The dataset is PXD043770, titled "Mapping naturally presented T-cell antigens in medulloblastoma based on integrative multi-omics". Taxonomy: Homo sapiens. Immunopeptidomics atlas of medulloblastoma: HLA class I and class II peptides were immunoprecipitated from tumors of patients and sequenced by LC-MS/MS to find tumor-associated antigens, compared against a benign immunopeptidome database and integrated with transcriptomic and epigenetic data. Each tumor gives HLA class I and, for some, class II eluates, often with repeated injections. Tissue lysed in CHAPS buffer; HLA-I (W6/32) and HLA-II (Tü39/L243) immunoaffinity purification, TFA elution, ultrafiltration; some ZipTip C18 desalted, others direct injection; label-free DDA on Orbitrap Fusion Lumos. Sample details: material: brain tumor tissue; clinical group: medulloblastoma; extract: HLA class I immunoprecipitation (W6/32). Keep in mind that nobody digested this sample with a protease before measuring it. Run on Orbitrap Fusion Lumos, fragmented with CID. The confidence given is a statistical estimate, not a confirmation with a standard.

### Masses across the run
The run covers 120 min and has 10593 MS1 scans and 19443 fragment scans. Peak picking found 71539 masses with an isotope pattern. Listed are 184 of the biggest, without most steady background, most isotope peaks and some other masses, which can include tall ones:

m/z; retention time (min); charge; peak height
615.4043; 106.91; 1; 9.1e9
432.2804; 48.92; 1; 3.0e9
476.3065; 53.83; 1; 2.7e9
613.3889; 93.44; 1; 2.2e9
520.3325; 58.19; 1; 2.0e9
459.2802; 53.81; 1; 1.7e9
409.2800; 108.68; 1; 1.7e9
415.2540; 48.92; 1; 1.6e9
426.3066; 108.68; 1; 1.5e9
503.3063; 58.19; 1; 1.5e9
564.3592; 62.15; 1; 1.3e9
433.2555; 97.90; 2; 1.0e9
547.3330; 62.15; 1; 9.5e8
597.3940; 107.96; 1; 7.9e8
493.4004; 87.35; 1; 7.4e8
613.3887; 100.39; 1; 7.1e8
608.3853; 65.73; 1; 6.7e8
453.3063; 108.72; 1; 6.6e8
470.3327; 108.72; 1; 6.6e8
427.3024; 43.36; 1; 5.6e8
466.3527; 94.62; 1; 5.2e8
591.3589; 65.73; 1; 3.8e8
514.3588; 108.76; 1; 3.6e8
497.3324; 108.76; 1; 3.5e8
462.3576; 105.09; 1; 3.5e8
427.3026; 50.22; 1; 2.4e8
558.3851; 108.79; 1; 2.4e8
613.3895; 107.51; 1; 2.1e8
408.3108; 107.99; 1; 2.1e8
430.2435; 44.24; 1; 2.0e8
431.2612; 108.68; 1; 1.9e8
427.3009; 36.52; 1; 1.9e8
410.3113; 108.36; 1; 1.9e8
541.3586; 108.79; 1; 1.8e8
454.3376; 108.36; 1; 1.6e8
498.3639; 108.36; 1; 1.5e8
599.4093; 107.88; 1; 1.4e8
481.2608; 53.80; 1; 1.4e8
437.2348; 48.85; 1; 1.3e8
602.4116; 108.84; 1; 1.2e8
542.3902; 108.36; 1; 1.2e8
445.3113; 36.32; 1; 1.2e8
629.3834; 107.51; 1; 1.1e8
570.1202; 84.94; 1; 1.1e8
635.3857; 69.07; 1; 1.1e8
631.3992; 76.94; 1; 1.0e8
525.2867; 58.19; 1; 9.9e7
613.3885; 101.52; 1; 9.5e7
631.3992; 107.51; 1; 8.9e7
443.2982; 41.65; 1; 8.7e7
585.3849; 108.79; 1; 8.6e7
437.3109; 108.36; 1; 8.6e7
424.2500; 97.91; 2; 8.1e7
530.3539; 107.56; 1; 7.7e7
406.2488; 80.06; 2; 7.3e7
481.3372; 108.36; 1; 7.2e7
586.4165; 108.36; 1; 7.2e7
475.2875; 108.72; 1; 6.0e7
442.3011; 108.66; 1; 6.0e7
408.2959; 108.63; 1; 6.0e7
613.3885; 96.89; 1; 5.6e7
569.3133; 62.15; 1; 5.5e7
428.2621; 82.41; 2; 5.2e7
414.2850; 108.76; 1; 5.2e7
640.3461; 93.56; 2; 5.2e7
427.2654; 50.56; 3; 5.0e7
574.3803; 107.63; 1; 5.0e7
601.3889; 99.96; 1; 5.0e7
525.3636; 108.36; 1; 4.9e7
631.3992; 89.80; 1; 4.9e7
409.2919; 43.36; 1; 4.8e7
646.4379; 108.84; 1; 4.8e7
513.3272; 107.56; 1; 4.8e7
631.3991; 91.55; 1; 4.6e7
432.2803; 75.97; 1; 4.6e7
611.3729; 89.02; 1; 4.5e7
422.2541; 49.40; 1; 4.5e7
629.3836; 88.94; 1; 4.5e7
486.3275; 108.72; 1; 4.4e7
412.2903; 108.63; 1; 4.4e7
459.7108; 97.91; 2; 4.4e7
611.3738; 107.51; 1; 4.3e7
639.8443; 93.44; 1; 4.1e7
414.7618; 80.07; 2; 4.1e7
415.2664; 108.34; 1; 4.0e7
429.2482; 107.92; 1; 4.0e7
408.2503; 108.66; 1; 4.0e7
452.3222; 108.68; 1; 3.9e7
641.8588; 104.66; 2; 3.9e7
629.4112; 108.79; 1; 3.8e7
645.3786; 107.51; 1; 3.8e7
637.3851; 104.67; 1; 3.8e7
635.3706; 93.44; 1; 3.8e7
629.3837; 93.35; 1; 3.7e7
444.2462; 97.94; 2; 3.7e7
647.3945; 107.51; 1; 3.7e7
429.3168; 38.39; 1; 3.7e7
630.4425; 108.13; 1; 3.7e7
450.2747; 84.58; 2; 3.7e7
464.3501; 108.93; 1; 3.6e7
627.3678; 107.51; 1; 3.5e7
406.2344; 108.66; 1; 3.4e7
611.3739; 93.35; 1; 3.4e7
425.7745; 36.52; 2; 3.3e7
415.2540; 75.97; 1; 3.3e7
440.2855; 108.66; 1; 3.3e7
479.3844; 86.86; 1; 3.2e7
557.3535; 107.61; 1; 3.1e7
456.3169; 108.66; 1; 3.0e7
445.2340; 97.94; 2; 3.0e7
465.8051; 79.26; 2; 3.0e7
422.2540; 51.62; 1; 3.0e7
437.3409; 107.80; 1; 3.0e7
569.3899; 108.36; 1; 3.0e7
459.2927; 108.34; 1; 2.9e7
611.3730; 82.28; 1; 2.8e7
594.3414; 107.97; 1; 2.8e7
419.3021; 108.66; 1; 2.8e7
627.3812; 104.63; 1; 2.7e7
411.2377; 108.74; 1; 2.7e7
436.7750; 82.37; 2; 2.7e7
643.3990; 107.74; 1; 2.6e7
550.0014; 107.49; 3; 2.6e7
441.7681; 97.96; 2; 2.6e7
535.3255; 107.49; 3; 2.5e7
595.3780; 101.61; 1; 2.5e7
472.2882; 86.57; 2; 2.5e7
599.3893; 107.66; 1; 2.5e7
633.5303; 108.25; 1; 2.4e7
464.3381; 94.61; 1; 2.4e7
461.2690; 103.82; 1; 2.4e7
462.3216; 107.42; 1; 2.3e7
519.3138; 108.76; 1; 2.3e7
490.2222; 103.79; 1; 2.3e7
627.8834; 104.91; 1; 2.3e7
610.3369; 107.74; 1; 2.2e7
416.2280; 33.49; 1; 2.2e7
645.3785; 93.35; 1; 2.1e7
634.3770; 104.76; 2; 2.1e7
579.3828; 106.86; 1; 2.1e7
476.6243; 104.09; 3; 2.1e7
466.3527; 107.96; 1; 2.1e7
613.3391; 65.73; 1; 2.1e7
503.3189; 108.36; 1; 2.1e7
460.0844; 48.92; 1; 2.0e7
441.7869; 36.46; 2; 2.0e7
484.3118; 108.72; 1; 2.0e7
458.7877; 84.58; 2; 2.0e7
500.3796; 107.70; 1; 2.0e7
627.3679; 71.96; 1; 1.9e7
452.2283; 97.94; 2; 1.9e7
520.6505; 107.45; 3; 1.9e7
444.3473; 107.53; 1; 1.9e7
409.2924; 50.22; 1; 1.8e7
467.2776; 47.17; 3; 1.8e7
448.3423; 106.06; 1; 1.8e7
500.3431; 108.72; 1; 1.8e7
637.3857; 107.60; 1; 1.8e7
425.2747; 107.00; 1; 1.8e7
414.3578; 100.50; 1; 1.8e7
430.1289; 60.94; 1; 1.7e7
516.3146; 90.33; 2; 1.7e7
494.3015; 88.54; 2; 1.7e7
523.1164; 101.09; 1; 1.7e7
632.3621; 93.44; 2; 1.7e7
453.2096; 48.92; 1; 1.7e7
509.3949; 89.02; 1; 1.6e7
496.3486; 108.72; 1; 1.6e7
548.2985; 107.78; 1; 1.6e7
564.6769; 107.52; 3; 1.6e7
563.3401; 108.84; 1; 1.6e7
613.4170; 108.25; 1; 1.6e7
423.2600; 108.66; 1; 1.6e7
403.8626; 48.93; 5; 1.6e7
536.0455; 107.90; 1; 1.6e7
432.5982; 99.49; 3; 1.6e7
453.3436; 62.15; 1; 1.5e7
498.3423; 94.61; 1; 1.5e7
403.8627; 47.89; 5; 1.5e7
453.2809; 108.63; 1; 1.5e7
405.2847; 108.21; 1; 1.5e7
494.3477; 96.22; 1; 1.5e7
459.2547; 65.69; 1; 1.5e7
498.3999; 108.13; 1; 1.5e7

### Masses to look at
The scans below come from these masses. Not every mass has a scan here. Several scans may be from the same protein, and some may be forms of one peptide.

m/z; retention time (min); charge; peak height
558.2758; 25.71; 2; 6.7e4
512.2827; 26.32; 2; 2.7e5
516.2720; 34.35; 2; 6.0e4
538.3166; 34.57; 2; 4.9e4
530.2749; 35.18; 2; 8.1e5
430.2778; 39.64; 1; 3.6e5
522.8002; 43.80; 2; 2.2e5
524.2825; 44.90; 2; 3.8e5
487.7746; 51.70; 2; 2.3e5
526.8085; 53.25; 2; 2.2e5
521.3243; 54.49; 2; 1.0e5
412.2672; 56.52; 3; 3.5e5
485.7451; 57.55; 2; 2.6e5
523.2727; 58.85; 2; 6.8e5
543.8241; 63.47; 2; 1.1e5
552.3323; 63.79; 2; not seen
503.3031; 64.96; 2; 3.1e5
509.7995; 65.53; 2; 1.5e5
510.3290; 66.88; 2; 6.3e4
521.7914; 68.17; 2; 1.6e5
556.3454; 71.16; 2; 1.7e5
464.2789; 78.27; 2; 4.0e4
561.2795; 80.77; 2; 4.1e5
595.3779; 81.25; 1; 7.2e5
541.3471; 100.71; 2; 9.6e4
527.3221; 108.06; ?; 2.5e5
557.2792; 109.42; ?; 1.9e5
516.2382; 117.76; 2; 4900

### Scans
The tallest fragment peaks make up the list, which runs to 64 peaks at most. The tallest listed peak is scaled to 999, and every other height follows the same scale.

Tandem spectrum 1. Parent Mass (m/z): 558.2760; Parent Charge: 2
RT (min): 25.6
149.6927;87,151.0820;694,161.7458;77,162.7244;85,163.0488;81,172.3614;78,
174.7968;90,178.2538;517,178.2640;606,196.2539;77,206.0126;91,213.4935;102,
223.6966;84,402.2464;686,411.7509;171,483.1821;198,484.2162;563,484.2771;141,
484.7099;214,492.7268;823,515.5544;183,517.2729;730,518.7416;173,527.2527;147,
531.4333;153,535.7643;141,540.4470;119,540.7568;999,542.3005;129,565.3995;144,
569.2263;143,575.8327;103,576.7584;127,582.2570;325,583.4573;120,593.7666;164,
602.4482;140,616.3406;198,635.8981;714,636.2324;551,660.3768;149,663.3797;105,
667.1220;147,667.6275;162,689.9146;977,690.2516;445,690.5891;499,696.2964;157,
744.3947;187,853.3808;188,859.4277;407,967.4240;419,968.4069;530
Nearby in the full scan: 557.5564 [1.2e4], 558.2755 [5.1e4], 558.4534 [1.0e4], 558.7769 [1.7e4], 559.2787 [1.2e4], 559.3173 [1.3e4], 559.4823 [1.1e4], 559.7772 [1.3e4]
Assignment: QQDQVDRNI
Certainty: 99%
Source protein: Non-POU domain-containing octamer-binding protein (NONO, Q15233)
Fragment annotation: y(3) (402.25); y(4) (517.27); y(5) (616.34); y(6) (744.39); y(7) (859.43); b(8)^2 (492.73); b(4)-NH3 (483.18); b(5)-NH3 (582.26); b(6)-H2O (696.30); b(7)-NH3 (853.38); b(8)-NH3 (967.42); b(8)-NH3^2 (484.22)

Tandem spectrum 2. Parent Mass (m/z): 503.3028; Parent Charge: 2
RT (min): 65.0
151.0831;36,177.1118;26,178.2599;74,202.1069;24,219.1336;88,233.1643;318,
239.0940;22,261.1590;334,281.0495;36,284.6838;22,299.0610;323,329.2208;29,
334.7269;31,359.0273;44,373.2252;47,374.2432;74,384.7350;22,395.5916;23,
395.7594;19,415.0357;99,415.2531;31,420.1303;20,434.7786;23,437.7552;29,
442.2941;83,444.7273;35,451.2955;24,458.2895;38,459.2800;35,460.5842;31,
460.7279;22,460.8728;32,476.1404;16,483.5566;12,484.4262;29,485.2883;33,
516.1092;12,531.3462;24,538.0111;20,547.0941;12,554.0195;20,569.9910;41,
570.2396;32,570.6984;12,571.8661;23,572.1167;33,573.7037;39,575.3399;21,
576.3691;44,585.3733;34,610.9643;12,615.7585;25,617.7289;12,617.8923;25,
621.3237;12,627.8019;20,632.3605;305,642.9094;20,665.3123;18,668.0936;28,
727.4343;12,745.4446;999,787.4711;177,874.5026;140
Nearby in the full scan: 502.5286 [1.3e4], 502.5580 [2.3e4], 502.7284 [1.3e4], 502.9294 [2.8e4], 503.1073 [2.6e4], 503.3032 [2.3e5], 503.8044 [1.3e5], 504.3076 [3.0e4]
Assignment: FLLGKEVSL
Certainty: 99%
Source protein: TBC1 domain family member 9B (TBC1D9B, Q66K14)
Fragment annotation: y(2) (219.13); y(5) (575.34); y(6) (632.36); y(7) (745.44); y(7)^2 (373.23); b(2) (261.16); b(3) (374.24); b(7) (787.47); b(8) (874.50); b(8)^2 (437.76); y(7)-H2O (727.43); a(2) (233.16)

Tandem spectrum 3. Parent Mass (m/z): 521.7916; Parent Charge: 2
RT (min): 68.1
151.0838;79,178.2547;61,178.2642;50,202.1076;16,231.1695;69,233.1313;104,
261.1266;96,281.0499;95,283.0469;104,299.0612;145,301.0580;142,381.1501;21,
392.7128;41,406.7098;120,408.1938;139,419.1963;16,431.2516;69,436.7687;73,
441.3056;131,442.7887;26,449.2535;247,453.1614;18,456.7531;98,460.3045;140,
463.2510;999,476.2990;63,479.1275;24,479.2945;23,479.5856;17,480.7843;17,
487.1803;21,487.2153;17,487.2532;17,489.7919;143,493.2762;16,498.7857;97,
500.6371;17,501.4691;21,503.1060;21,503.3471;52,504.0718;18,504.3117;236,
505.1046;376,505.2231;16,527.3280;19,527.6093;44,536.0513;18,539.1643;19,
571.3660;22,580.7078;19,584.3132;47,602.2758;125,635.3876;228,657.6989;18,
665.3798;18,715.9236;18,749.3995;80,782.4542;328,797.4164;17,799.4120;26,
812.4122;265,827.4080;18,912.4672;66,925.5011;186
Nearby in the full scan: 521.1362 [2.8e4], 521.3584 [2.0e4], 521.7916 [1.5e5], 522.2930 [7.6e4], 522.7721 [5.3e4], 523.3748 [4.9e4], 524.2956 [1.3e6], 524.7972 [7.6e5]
Assignment: M[Oxidation]LFGHPLLV
Certainty: 99%
Source protein: Ubiquitin carboxyl-terminal hydrolase 11 (USP11, P51784)
Fragment annotation: y(2) (231.17); y(4) (441.31); y(6) (635.39); y(7) (782.45); b(2) (261.13); b(3) (408.19); b(5) (602.28); b(7) (812.41); b(7)^2 (406.71); b(8) (925.50); b(8)^2 (463.25); a(2) (233.13); precursor-CH4SO^2 (489.79)

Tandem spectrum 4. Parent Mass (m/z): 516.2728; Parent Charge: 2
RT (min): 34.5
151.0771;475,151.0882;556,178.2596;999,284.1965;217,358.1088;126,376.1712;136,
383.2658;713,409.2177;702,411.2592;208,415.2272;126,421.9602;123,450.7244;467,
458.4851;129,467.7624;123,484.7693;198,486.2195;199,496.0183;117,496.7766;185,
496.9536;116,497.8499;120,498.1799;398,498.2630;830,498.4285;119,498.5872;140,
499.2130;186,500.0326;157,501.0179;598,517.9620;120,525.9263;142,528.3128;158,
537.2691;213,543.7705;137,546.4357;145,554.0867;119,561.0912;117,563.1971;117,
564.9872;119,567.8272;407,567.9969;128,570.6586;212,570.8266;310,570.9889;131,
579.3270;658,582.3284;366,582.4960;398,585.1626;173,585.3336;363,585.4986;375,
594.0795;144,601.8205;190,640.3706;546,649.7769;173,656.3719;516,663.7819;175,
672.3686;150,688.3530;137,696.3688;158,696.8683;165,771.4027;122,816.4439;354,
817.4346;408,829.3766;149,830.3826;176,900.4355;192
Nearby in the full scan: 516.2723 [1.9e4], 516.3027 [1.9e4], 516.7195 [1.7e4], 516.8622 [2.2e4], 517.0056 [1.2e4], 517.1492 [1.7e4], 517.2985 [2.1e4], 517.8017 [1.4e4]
Assignment: SQKAIQDEI
Certainty: 90%
Source protein: Mitotic spindle assembly checkpoint protein MAD2A (MAD2L1, Q13257)
Fragment annotation: y(3) (376.17); y(6) (688.35); y(7) (816.44); b(4) (415.23); b(5) (528.31); b(6) (656.37); b(7) (771.40); b(8) (900.44); b(8)^2 (450.72); y(4)-H2O (486.22)

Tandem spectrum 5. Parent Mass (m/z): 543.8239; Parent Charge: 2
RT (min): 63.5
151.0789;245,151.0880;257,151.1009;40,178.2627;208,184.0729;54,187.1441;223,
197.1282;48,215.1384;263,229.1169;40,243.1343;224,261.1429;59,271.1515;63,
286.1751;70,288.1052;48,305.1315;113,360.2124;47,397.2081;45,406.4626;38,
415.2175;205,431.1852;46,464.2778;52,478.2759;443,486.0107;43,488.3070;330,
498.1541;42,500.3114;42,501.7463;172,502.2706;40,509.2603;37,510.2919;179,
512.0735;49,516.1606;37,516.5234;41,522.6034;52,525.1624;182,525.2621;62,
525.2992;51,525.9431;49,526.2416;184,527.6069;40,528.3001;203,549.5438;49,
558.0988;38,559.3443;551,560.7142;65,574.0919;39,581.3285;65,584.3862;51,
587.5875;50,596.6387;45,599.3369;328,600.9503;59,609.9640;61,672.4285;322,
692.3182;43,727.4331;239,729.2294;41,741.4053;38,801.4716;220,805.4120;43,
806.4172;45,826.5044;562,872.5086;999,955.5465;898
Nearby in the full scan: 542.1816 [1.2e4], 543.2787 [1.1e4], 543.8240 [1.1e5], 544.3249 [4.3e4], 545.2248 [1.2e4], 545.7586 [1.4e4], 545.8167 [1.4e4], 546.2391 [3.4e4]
Assignment: TLAEIAKVEL
Certainty: 99%
Source protein: Non-POU domain-containing octamer-binding protein (NONO, Q15233)
Fragment annotation: y(2) (261.14); y(3) (360.21); y(4) (488.31); y(5) (559.34); y(6) (672.43); y(7) (801.47); y(8) (872.51); b(2) (215.14); b(3) (286.18); b(4) (415.22); b(5) (528.30); b(6) (599.34); b(7) (727.43); b(8) (826.50); b(9) (955.55); b(9)^2 (478.28); y(2)-H2O (243.13); b(2)-H2O (197.13); b(4)-H2O (397.21); b(5)-H2O (510.29); b(6)-H2O (581.33); a(2) (187.14); VE internal (229.12)

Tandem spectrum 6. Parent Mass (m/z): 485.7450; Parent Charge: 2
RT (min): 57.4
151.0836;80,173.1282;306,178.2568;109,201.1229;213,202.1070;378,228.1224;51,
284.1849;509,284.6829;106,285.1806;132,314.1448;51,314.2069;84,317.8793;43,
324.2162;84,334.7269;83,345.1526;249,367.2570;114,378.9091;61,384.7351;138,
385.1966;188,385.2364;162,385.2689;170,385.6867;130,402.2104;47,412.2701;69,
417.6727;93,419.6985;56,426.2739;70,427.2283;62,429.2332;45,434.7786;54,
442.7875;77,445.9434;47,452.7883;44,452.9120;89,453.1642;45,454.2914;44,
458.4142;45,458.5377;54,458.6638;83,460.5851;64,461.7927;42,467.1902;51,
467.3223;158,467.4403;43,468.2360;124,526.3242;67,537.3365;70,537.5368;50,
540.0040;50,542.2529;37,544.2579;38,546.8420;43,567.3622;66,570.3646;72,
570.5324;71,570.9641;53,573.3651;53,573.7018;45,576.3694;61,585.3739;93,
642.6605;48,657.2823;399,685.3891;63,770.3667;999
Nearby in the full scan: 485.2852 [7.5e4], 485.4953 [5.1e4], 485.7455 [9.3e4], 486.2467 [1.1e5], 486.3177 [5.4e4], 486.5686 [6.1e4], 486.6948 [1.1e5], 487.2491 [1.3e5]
Assignment: SLLDDLHSA
Certainty: 99%
Source protein: Protein zyg-11 homolog B (ZYG11B, Q9C0D3)
Fragment annotation: y(3) (314.14); y(4) (427.23); y(5) (542.25); y(6) (657.28); y(7) (770.37); y(7)^2 (385.69); b(2) (201.12); b(3) (314.21); b(4) (429.23); b(5) (544.26); a(2) (173.13)

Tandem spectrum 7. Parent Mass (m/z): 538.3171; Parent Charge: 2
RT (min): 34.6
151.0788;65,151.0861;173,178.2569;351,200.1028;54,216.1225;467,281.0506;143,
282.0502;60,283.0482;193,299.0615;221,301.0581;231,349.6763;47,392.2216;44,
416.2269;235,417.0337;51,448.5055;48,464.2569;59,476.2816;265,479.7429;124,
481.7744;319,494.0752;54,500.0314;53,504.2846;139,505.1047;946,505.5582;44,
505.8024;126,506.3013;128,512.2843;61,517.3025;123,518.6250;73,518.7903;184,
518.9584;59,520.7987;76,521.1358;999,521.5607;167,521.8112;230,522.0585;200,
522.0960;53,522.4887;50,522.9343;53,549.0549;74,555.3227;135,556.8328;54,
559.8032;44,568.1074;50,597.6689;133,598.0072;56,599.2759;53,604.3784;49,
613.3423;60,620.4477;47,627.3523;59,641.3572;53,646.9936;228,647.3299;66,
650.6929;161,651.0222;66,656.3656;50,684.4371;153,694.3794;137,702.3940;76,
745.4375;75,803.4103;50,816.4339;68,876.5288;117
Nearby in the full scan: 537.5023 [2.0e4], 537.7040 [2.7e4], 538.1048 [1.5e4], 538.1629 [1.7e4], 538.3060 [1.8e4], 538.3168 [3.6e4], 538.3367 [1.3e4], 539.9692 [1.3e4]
Assignment: AQNKLFNKI
Certainty: 90%
Source protein: KAT8 regulatory NSL complex subunit 3 (KANSL3, Q9P2N6)
Fragment annotation: y(7) (876.53); b(2) (200.10); b(5) (555.32); b(6) (702.39); b(7) (816.43); y(4)-NH3 (504.28); b(8)-NH3^2 (464.26)

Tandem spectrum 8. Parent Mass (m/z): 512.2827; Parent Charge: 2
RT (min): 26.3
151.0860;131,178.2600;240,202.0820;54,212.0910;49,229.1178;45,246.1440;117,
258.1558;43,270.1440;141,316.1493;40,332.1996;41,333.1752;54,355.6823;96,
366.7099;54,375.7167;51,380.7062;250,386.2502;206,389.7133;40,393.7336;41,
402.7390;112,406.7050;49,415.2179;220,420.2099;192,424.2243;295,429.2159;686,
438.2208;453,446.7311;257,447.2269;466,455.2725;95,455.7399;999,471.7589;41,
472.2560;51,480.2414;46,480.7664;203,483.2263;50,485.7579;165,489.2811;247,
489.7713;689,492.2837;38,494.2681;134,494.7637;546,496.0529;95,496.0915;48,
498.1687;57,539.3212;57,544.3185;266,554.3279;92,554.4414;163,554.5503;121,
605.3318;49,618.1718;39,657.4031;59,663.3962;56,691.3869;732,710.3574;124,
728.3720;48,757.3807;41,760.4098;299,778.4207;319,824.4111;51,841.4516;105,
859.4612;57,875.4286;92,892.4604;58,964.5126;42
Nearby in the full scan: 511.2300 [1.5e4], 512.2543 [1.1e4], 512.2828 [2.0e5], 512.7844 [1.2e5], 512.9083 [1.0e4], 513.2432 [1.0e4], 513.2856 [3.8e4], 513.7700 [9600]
Assignment: RTKSAFSNL
Certainty: 99%
Source protein: Exocyst complex component 4 (EXOC4, Q96A65)
Fragment annotation: y(2) (246.14); y(3) (333.18); y(4) (480.24); b(2) (258.16); b(3) (386.25); b(5) (544.32); b(6) (691.39); b(7) (778.42); b(7)^2 (389.71); b(8) (892.46); b(8)^2 (446.73); y(2)-NH3 (229.12); y(3)-NH3 (316.15); b(4)-H2O (455.27); b(7)-H2O (760.41); b(7)-H2O^2 (380.71); b(8)-NH3 (875.43); b(8)-NH3^2 (438.22); a(6) (663.40)

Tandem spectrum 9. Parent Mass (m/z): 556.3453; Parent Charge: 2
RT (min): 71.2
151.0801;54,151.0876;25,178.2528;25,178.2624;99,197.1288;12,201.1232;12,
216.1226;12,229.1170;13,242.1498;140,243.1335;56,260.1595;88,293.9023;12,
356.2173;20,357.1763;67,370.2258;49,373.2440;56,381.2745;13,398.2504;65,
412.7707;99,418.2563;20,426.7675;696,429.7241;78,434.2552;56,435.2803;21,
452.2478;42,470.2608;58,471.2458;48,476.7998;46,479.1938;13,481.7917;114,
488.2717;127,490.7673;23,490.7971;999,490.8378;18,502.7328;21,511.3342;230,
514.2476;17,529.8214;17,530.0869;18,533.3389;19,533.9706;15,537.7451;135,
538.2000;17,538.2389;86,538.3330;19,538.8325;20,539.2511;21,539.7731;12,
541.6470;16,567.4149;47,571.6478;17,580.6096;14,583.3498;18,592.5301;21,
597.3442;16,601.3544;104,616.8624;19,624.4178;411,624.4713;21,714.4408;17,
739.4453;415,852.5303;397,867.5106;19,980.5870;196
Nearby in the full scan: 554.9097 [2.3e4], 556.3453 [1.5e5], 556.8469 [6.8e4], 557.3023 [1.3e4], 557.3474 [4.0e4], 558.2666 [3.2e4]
Assignment: RQIILDLQI
Certainty: 99%
Source protein: Extended synaptotagmin-2 (ESYT2, A0FGR8)
Fragment annotation: y(2) (260.16); y(3) (373.24); y(4) (488.27); y(5) (601.35); y(6) (714.44); b(3) (398.25); b(4) (511.33); b(5) (624.42); b(6) (739.45); b(6)^2 (370.23); b(7) (852.53); b(7)^2 (426.77); b(8) (980.59); b(8)^2 (490.80); y(2)-H2O (242.15); y(2)-NH3 (243.13); y(3)-NH3 (356.22); y(4)-H2O (470.26); y(4)-NH3 (471.25); y(5)-H2O (583.35); b(7)-NH3^2 (418.26); b(8)-H2O^2 (481.79); LD-CO internal (201.12); LD internal (229.12); DLQ internal (357.18)

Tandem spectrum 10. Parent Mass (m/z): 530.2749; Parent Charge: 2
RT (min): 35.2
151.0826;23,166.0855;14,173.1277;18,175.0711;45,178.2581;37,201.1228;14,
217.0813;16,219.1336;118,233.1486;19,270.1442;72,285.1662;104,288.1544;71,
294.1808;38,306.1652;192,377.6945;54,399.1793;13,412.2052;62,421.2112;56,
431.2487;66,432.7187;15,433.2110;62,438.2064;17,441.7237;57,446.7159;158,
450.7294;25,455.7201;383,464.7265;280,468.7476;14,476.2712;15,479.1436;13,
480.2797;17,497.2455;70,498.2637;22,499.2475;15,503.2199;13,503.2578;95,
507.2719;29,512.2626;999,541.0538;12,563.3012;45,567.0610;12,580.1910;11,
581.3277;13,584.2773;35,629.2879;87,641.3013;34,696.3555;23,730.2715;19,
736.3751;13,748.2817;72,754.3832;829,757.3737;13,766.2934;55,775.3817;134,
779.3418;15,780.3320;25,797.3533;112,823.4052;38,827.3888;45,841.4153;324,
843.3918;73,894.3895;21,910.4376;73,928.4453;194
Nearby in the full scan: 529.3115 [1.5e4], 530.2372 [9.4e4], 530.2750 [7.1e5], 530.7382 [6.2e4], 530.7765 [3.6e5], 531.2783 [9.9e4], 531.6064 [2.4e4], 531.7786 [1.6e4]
Assignment: RQPDSGISSI
Certainty: 99%
Source protein: Dolichyl-diphosphooligosaccharide--protein glycosyltransferase subunit 1 (RPN1, P04843)
Fragment annotation: y(2) (219.13); y(3) (306.17); y(5) (476.27); y(6) (563.30); y(8) (775.38); b(2) (285.17); b(4) (497.25); b(5) (584.28); b(6) (641.30); b(7) (754.38); b(7)^2 (377.69); b(8) (841.42); b(8)^2 (421.21); b(9) (928.45); b(9)^2 (464.73); y(2)-H2O (201.12); y(3)-H2O (288.15); y(8)-H2O (757.37); b(7)-H2O (736.38); b(8)-H2O (823.41); b(8)-H2O^2 (412.21); b(9)-H2O (910.44); b(9)-H2O^2 (455.72); SS internal (175.07)

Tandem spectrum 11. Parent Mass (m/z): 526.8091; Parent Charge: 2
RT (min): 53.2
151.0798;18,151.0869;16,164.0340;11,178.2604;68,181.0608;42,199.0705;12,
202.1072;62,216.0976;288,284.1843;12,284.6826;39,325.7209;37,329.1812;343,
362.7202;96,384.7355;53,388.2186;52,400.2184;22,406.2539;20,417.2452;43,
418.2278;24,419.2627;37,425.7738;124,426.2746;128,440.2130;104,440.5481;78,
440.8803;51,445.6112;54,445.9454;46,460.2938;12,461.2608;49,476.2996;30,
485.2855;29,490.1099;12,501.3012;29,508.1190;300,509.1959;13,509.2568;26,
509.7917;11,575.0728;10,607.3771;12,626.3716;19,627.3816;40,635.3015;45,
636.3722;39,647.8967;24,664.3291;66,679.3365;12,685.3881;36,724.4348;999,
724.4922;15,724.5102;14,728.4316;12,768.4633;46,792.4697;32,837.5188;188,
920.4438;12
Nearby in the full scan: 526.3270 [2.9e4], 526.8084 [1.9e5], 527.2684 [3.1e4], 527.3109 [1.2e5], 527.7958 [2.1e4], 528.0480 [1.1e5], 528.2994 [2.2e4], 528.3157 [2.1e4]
Assignment: SQLPPLREI
Certainty: 99%
Source protein: Endoplasmic reticulum membrane sensor NFE2L1 (NFE2L1, Q14494)
Fragment annotation: y(3) (417.25); y(5) (627.38); y(6) (724.43); y(6)^2 (362.72); y(7) (837.52); y(7)^2 (419.26); b(2) (216.10); b(3) (329.18); b(6) (636.37); b(7) (792.47); b(8)^2 (461.26); y(3)-NH3 (400.22); b(2)-NH3 (199.07)

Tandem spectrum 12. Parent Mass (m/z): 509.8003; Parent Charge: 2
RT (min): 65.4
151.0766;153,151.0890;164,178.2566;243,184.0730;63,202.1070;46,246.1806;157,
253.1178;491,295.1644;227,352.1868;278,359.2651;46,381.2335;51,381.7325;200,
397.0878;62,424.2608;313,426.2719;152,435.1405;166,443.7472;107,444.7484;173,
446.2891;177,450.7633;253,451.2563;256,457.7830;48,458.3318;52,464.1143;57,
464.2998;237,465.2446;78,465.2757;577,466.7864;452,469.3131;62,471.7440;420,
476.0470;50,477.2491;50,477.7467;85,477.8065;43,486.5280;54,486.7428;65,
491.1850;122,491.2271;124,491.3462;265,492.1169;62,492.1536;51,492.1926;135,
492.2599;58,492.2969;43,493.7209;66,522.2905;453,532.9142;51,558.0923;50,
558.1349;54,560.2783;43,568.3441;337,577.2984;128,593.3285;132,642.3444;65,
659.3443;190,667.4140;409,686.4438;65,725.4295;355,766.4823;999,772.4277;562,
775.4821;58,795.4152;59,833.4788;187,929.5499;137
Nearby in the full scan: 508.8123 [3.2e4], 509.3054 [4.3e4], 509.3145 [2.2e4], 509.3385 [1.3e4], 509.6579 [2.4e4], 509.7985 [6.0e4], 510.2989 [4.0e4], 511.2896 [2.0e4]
Assignment: VLAAAAAVVYA
Certainty: 99%
Source protein: Ciliary neurotrophic factor receptor subunit alpha (CNTFR, P26992)
Fragment annotation: y(2) (253.12); y(3) (352.19); y(4) (451.26); y(5) (522.29); y(6) (593.33); b(5) (426.27); b(7) (568.34); b(8) (667.41); b(9) (766.48); b(10) (929.55)

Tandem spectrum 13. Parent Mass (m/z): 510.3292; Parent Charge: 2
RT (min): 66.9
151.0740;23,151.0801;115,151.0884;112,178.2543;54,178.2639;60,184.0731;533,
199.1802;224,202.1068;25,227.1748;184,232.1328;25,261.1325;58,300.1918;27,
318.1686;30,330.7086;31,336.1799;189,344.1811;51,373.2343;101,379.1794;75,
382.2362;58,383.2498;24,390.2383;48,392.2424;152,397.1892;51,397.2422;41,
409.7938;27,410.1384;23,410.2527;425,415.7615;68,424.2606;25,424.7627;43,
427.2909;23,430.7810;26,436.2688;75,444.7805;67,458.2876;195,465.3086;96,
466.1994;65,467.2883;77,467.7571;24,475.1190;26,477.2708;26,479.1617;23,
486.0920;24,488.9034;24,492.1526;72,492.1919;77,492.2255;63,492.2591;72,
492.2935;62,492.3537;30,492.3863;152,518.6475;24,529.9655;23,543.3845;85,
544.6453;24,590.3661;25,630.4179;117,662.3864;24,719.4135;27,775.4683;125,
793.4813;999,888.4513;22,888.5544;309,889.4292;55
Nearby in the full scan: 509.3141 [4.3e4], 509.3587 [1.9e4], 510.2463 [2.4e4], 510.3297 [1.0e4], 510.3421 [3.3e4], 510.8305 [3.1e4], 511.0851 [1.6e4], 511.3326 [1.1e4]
Assignment: LIYSGKLLL
Certainty: 99%
Source protein: Homocysteine-responsive endoplasmic reticulum-resident ubiquitin-like domain member 1 protein (HERPUD1, Q15011)
Fragment annotation: y(5) (543.38); y(6) (630.42); y(7) (793.48); y(7)^2 (397.24); b(2) (227.17); b(3) (390.24); b(4) (477.27); b(6) (662.39); b(7) (775.47); b(8) (888.55); b(8)^2 (444.78); b(8)-NH3^2 (436.27); a(2) (199.18)

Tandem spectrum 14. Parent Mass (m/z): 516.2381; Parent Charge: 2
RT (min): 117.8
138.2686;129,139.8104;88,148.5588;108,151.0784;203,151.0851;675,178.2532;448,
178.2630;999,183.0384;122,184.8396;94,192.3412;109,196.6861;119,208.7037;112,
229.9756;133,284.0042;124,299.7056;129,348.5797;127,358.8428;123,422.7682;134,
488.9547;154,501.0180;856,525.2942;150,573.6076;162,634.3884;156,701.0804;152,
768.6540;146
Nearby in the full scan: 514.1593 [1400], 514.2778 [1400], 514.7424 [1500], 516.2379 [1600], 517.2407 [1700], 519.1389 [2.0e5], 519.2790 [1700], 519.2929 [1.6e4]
Assignment: none found

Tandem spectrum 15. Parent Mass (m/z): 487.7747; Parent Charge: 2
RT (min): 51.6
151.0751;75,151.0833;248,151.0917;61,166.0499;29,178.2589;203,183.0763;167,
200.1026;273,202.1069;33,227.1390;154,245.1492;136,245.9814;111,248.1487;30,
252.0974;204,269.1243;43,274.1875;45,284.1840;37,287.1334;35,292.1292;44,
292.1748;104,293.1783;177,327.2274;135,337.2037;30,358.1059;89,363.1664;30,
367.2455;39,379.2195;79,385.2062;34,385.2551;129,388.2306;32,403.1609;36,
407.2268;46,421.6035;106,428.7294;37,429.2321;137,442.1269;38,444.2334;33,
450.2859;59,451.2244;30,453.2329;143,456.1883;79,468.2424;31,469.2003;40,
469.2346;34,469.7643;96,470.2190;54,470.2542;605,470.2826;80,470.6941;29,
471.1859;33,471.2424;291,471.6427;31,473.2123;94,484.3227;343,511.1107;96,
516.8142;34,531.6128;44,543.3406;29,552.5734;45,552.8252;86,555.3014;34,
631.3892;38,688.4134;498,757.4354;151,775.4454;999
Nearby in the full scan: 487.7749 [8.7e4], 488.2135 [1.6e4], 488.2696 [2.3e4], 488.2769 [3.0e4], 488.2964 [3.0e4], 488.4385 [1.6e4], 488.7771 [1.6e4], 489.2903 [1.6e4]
Assignment: AQSGFPLRV
Certainty: 99%
Source protein: RalBP1-associated Eps domain-containing protein 1 (REPS1, Q96D71)
Fragment annotation: y(2) (274.19); y(4) (484.32); y(5) (631.39); y(6) (688.41); y(7) (775.45); y(7)^2 (388.23); b(2) (200.10); b(3) (287.13); b(8)^2 (429.23); y(7)-H2O (757.44); y(7)-H2O^2 (379.22); b(2)-NH3 (183.08); b(3)-H2O (269.12); b(5)-H2O (473.21); SGF internal (292.13); PLR internal (367.25)

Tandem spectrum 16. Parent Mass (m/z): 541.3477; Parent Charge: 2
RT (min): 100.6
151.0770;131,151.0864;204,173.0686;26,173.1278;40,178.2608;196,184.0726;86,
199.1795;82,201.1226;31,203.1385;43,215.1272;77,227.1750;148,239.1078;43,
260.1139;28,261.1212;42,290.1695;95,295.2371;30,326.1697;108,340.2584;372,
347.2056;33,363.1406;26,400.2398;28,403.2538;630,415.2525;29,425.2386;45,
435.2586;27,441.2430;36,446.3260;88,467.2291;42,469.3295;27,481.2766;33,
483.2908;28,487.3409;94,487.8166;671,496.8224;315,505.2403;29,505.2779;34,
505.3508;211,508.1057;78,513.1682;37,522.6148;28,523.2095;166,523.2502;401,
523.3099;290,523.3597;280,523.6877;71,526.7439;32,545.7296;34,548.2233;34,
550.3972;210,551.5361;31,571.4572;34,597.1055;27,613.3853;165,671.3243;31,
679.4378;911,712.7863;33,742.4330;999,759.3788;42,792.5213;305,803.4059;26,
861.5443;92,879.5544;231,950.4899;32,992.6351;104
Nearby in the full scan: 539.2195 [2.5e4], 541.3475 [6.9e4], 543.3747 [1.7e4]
Assignment: LLLPLELSLA
Certainty: 99%
Source protein: Draxin (DRAXIN, Q8NBI3)
Fragment annotation: y(2) (203.14); y(3) (290.17); y(4) (403.25); y(7) (742.43); b(2) (227.18); b(3) (340.26); b(5) (550.40); b(6) (679.44); b(7) (792.52); b(8) (879.55); b(9) (992.64); b(8)-H2O (861.54); a(2) (199.18); LS-CO internal (173.13); LS internal (201.12)

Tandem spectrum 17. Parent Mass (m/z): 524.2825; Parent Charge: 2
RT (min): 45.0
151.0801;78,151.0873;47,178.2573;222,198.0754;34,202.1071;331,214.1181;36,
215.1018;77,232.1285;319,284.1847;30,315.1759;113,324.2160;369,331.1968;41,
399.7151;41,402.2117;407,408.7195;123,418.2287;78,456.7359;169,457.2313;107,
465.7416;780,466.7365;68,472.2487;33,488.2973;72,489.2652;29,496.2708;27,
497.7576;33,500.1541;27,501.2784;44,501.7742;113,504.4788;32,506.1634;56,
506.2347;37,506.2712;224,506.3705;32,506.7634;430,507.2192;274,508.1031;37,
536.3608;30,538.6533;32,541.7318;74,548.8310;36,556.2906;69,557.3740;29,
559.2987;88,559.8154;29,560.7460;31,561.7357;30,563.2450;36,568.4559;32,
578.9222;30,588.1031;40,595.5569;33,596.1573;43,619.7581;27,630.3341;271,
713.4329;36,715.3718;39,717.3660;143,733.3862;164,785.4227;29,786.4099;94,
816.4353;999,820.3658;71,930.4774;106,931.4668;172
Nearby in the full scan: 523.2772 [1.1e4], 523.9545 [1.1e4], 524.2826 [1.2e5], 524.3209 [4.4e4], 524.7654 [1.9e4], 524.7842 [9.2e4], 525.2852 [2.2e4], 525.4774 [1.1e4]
Assignment: ASRPFASVNV
Certainty: 99%
Source protein: Attractin (ATRN, O75882)
Fragment annotation: y(2) (232.13); y(3) (331.20); y(4) (418.23); y(5) (489.27); y(7) (733.39); b(3) (315.18); b(5) (559.30); b(6) (630.33); b(7) (717.37); b(8) (816.44); b(8)^2 (408.72); b(9) (930.48); b(9)^2 (465.74); y(2)-H2O (214.12); y(2)-NH3 (215.10); y(7)-H2O (715.37); b(8)-H2O^2 (399.72); b(9)-H2O^2 (456.74); b(9)-NH3^2 (457.23)

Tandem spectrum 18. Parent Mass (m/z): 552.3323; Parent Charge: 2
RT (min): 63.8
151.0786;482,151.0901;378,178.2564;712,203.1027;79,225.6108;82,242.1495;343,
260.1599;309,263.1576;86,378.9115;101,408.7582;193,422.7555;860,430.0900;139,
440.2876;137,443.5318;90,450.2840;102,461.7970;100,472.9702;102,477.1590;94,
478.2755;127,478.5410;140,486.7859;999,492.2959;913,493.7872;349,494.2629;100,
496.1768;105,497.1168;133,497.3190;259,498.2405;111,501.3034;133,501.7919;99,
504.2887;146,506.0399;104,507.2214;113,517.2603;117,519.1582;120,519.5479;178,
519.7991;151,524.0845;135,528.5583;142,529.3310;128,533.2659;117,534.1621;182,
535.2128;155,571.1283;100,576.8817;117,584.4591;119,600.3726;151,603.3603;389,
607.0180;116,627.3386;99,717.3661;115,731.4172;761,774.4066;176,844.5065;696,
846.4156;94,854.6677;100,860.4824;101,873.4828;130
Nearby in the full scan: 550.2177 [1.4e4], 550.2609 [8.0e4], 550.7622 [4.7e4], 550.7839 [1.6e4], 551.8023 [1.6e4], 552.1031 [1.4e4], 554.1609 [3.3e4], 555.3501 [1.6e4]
Assignment: RAYIVQLQI
Certainty: 98%
Source protein: Splicing factor 1 (SF1, Q15637)
Fragment annotation: y(2) (260.16); y(4) (501.30); y(5) (600.37); b(4) (504.29); b(5) (603.36); b(6) (731.42); b(7) (844.51); b(7)^2 (422.76); b(8)^2 (486.79); y(2)-H2O (242.15); b(8)-NH3^2 (478.28)

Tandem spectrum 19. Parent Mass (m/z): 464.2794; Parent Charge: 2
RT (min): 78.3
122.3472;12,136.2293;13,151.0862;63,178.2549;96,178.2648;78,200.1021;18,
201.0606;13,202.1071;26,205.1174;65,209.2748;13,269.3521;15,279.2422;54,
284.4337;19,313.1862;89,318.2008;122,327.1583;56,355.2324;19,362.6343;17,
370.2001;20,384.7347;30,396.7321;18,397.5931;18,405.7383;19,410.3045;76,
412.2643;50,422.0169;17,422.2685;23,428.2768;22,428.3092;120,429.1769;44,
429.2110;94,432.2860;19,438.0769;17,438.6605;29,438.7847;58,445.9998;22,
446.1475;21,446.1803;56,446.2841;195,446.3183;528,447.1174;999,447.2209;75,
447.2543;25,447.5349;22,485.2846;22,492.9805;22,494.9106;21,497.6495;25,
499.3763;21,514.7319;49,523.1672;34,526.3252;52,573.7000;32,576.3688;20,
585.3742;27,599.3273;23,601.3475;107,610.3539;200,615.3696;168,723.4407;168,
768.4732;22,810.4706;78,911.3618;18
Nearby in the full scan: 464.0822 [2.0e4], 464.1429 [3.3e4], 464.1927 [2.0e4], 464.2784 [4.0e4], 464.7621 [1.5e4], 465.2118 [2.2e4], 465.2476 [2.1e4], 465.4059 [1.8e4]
Assignment: AQLPSLLSV
Certainty: 99%
Source protein: Glutamine and serine-rich protein 1 (QSER1, Q2KHR3)
Fragment annotation: y(2) (205.12); y(3) (318.20); y(6) (615.37); b(2) (200.10); b(3) (313.19); b(6) (610.35); b(7) (723.44); b(8) (810.47)

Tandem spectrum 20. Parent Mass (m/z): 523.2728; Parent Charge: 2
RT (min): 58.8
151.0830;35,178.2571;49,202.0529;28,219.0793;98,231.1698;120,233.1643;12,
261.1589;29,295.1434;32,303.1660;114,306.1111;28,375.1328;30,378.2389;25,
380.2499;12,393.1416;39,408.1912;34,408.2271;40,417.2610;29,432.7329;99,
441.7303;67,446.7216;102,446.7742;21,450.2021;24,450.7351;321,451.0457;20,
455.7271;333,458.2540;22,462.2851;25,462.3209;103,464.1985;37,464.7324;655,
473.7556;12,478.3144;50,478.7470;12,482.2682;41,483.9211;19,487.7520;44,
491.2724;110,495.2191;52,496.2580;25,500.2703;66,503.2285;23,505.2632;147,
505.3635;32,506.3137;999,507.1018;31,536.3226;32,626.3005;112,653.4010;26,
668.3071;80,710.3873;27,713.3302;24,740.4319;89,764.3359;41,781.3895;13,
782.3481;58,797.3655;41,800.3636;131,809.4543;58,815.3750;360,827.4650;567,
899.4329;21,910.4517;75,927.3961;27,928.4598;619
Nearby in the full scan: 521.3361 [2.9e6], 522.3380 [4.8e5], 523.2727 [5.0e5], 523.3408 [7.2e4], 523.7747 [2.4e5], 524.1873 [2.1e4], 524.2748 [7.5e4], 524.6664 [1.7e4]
Assignment: AM[Oxidation]SSKFFLV
Certainty: 99%
Source protein: Protein Wnt-5a (WNT5A, P41221)
Fragment annotation: y(2) (231.17); y(3) (378.24); y(5) (653.40); y(6) (740.43); y(7) (827.47); y(8)^2 (487.75); b(2) (219.08); b(3) (306.11); b(4) (393.14); b(6) (668.31); b(7) (815.38); b(7)^2 (408.19); b(8) (928.46); b(8)^2 (464.73); y(7)-H2O (809.45); y(8)-H2O^2 (478.75); b(4)-H2O (375.13); b(5)-H2O (503.23); b(7)-H2O (797.37); b(8)-H2O (910.45); b(8)-H2O^2 (455.73); precursor-CH4SO^2 (491.27); FL-CO internal (233.16); FL internal (261.16); FF internal (295.14); SSK internal (303.17); FFL internal (408.23); M[Oxidation]SSK internal (450.20); KFFL internal (536.32)

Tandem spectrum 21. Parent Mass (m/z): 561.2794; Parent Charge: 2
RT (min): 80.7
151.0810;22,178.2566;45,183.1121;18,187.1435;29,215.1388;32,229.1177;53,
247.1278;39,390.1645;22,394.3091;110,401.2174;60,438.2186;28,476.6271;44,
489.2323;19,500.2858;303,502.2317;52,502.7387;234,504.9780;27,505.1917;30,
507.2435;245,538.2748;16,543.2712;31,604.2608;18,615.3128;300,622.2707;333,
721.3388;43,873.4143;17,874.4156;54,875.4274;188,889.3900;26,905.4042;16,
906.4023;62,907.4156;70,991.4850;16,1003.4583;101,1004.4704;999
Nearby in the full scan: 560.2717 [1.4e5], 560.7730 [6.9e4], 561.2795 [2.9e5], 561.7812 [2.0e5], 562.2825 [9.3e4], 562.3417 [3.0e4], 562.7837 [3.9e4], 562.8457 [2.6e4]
Assignment: TLWVDPYEV
Certainty: 99%
Source protein: Protein BTG1 (BTG1, P62324) (or a close relative)
Fragment annotation: y(2) (247.13); y(4) (507.24); y(5) (622.27); y(6) (721.34); y(7) (907.42); b(2) (215.14); b(3) (401.22); b(4) (500.29); b(5) (615.31); b(7) (875.43); b(8) (1004.47); y(2)-H2O (229.12); y(4)-H2O (489.23); y(5)-H2O (604.26); a(2) (187.14); PYE internal (390.16); DPYE internal (505.19)

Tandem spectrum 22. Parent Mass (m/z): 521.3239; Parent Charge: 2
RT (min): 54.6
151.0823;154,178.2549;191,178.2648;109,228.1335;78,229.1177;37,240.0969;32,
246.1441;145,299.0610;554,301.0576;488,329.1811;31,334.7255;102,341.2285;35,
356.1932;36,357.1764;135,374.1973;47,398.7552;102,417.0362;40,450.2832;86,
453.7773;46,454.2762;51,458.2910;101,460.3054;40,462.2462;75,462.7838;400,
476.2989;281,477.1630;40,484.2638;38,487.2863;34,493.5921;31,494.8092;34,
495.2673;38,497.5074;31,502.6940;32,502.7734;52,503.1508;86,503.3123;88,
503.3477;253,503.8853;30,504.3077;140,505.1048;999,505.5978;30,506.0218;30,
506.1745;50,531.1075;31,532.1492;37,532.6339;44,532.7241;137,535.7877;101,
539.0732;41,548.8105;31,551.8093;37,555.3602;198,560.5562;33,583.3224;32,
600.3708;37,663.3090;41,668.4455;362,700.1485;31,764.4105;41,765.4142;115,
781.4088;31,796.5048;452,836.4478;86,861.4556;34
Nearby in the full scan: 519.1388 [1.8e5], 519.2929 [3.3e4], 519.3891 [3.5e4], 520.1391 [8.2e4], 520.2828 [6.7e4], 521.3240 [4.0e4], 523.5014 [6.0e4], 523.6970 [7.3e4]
Assignment: RIATLLQQV
Certainty: 99%
Source protein: tRNA wybutosine-synthesizing protein 2 homolog (TRMT12, Q53H54)
Fragment annotation: y(2) (246.14); y(4) (487.29); y(5) (600.37); b(3) (341.23); b(5) (555.36); b(6) (668.45); b(6)^2 (334.73); b(7) (796.50); b(7)^2 (398.76); b(8)^2 (462.78); y(2)-H2O (228.13); y(2)-NH3 (229.12); y(3)-H2O (356.19); y(3)-NH3 (357.18); b(8)-H2O^2 (453.78); b(8)-H2O^2 13C (454.28)

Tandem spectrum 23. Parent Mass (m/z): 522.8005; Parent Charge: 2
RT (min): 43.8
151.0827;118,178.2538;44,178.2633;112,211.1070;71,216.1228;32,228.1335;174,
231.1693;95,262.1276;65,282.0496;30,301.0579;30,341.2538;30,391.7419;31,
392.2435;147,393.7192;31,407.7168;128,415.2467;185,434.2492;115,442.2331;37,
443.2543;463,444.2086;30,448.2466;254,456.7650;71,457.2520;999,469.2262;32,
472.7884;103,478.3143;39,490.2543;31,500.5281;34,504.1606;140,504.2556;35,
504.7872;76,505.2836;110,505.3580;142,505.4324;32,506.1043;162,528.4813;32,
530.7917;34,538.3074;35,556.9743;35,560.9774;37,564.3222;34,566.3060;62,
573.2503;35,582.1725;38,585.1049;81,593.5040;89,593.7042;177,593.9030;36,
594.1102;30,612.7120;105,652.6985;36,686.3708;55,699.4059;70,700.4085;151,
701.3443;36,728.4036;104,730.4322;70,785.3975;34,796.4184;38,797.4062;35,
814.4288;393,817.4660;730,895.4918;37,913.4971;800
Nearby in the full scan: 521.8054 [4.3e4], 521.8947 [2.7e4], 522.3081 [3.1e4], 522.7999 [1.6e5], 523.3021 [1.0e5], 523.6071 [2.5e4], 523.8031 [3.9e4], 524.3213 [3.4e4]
Assignment: VQSEEKLVI
Certainty: 99%
Source protein: Exocyst complex component 4 (EXOC4, Q96A65)
Fragment annotation: y(2) (231.17); y(6) (730.43); y(7) (817.47); b(2) (228.13); b(4) (444.21); b(5) (573.25); b(6) (701.34); b(7) (814.43); b(7)^2 (407.72); b(8) (913.50); b(8)^2 (457.25); b(2)-NH3 (211.11); b(7)-H2O (796.42); b(7)-NH3 (797.41); b(8)-H2O (895.49); b(8)-H2O^2 (448.25); KLV internal (341.25)

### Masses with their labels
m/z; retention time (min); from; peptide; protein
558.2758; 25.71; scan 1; QQDQVDRNI; NONO
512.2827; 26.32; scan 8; RTKSAFSNL; EXOC4
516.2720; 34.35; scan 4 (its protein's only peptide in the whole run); SQKAIQDEI; MAD2L1 (rests on one peptide)
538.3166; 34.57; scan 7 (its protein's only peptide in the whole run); AQNKLFNKI; KANSL3 (rests on one peptide)
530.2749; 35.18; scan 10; RQPDSGISSI; RPN1
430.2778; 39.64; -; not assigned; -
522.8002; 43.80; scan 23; VQSEEKLVI; EXOC4
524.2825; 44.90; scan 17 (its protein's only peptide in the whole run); ASRPFASVNV; ATRN (rests on one peptide)
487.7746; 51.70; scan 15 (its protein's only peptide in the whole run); AQSGFPLRV; REPS1 (rests on one peptide)
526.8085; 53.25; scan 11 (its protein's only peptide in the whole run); SQLPPLREI; NFE2L1 (rests on one peptide)
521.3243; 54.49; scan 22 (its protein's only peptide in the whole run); RIATLLQQV; TRMT12 (rests on one peptide)
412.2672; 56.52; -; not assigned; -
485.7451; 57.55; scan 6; SLLDDLHSA; ZYG11B
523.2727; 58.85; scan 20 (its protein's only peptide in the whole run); AM[Oxidation]SSKFFLV; WNT5A (rests on one peptide)
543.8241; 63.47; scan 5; TLAEIAKVEL; NONO
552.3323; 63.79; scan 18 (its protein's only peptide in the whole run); RAYIVQLQI; SF1 (rests on one peptide)
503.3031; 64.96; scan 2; FLLGKEVSL; TBC1D9B
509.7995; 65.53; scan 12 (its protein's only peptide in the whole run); VLAAAAAVVYA; CNTFR (rests on one peptide)
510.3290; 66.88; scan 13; LIYSGKLLL; HERPUD1
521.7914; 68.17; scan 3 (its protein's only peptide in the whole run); M[Oxidation]LFGHPLLV; USP11 (rests on one peptide)
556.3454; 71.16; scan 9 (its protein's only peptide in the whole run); RQIILDLQI; ESYT2 (rests on one peptide)
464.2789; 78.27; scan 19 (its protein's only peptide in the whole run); AQLPSLLSV; QSER1 (rests on one peptide)
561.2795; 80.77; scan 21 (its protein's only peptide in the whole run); TLWVDPYEV; BTG1 (or a close relative) (rests on one peptide)
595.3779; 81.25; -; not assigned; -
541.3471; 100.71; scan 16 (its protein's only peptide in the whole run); LLLPLELSLA; DRAXIN (rests on one peptide)
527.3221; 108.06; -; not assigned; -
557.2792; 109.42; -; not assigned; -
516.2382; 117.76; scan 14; not assigned; -

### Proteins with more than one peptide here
- Scans 1 and 5: 2 peptides of Non-POU domain-containing octamer-binding protein (NONO, Q15233). These scans cover residues 120-129 and 281-289 of its 471 residues.
- Scans 8 and 23: 2 peptides of Exocyst complex component 4 (EXOC4, Q96A65). These scans cover residues 627-635 and 723-731 of its 974 residues.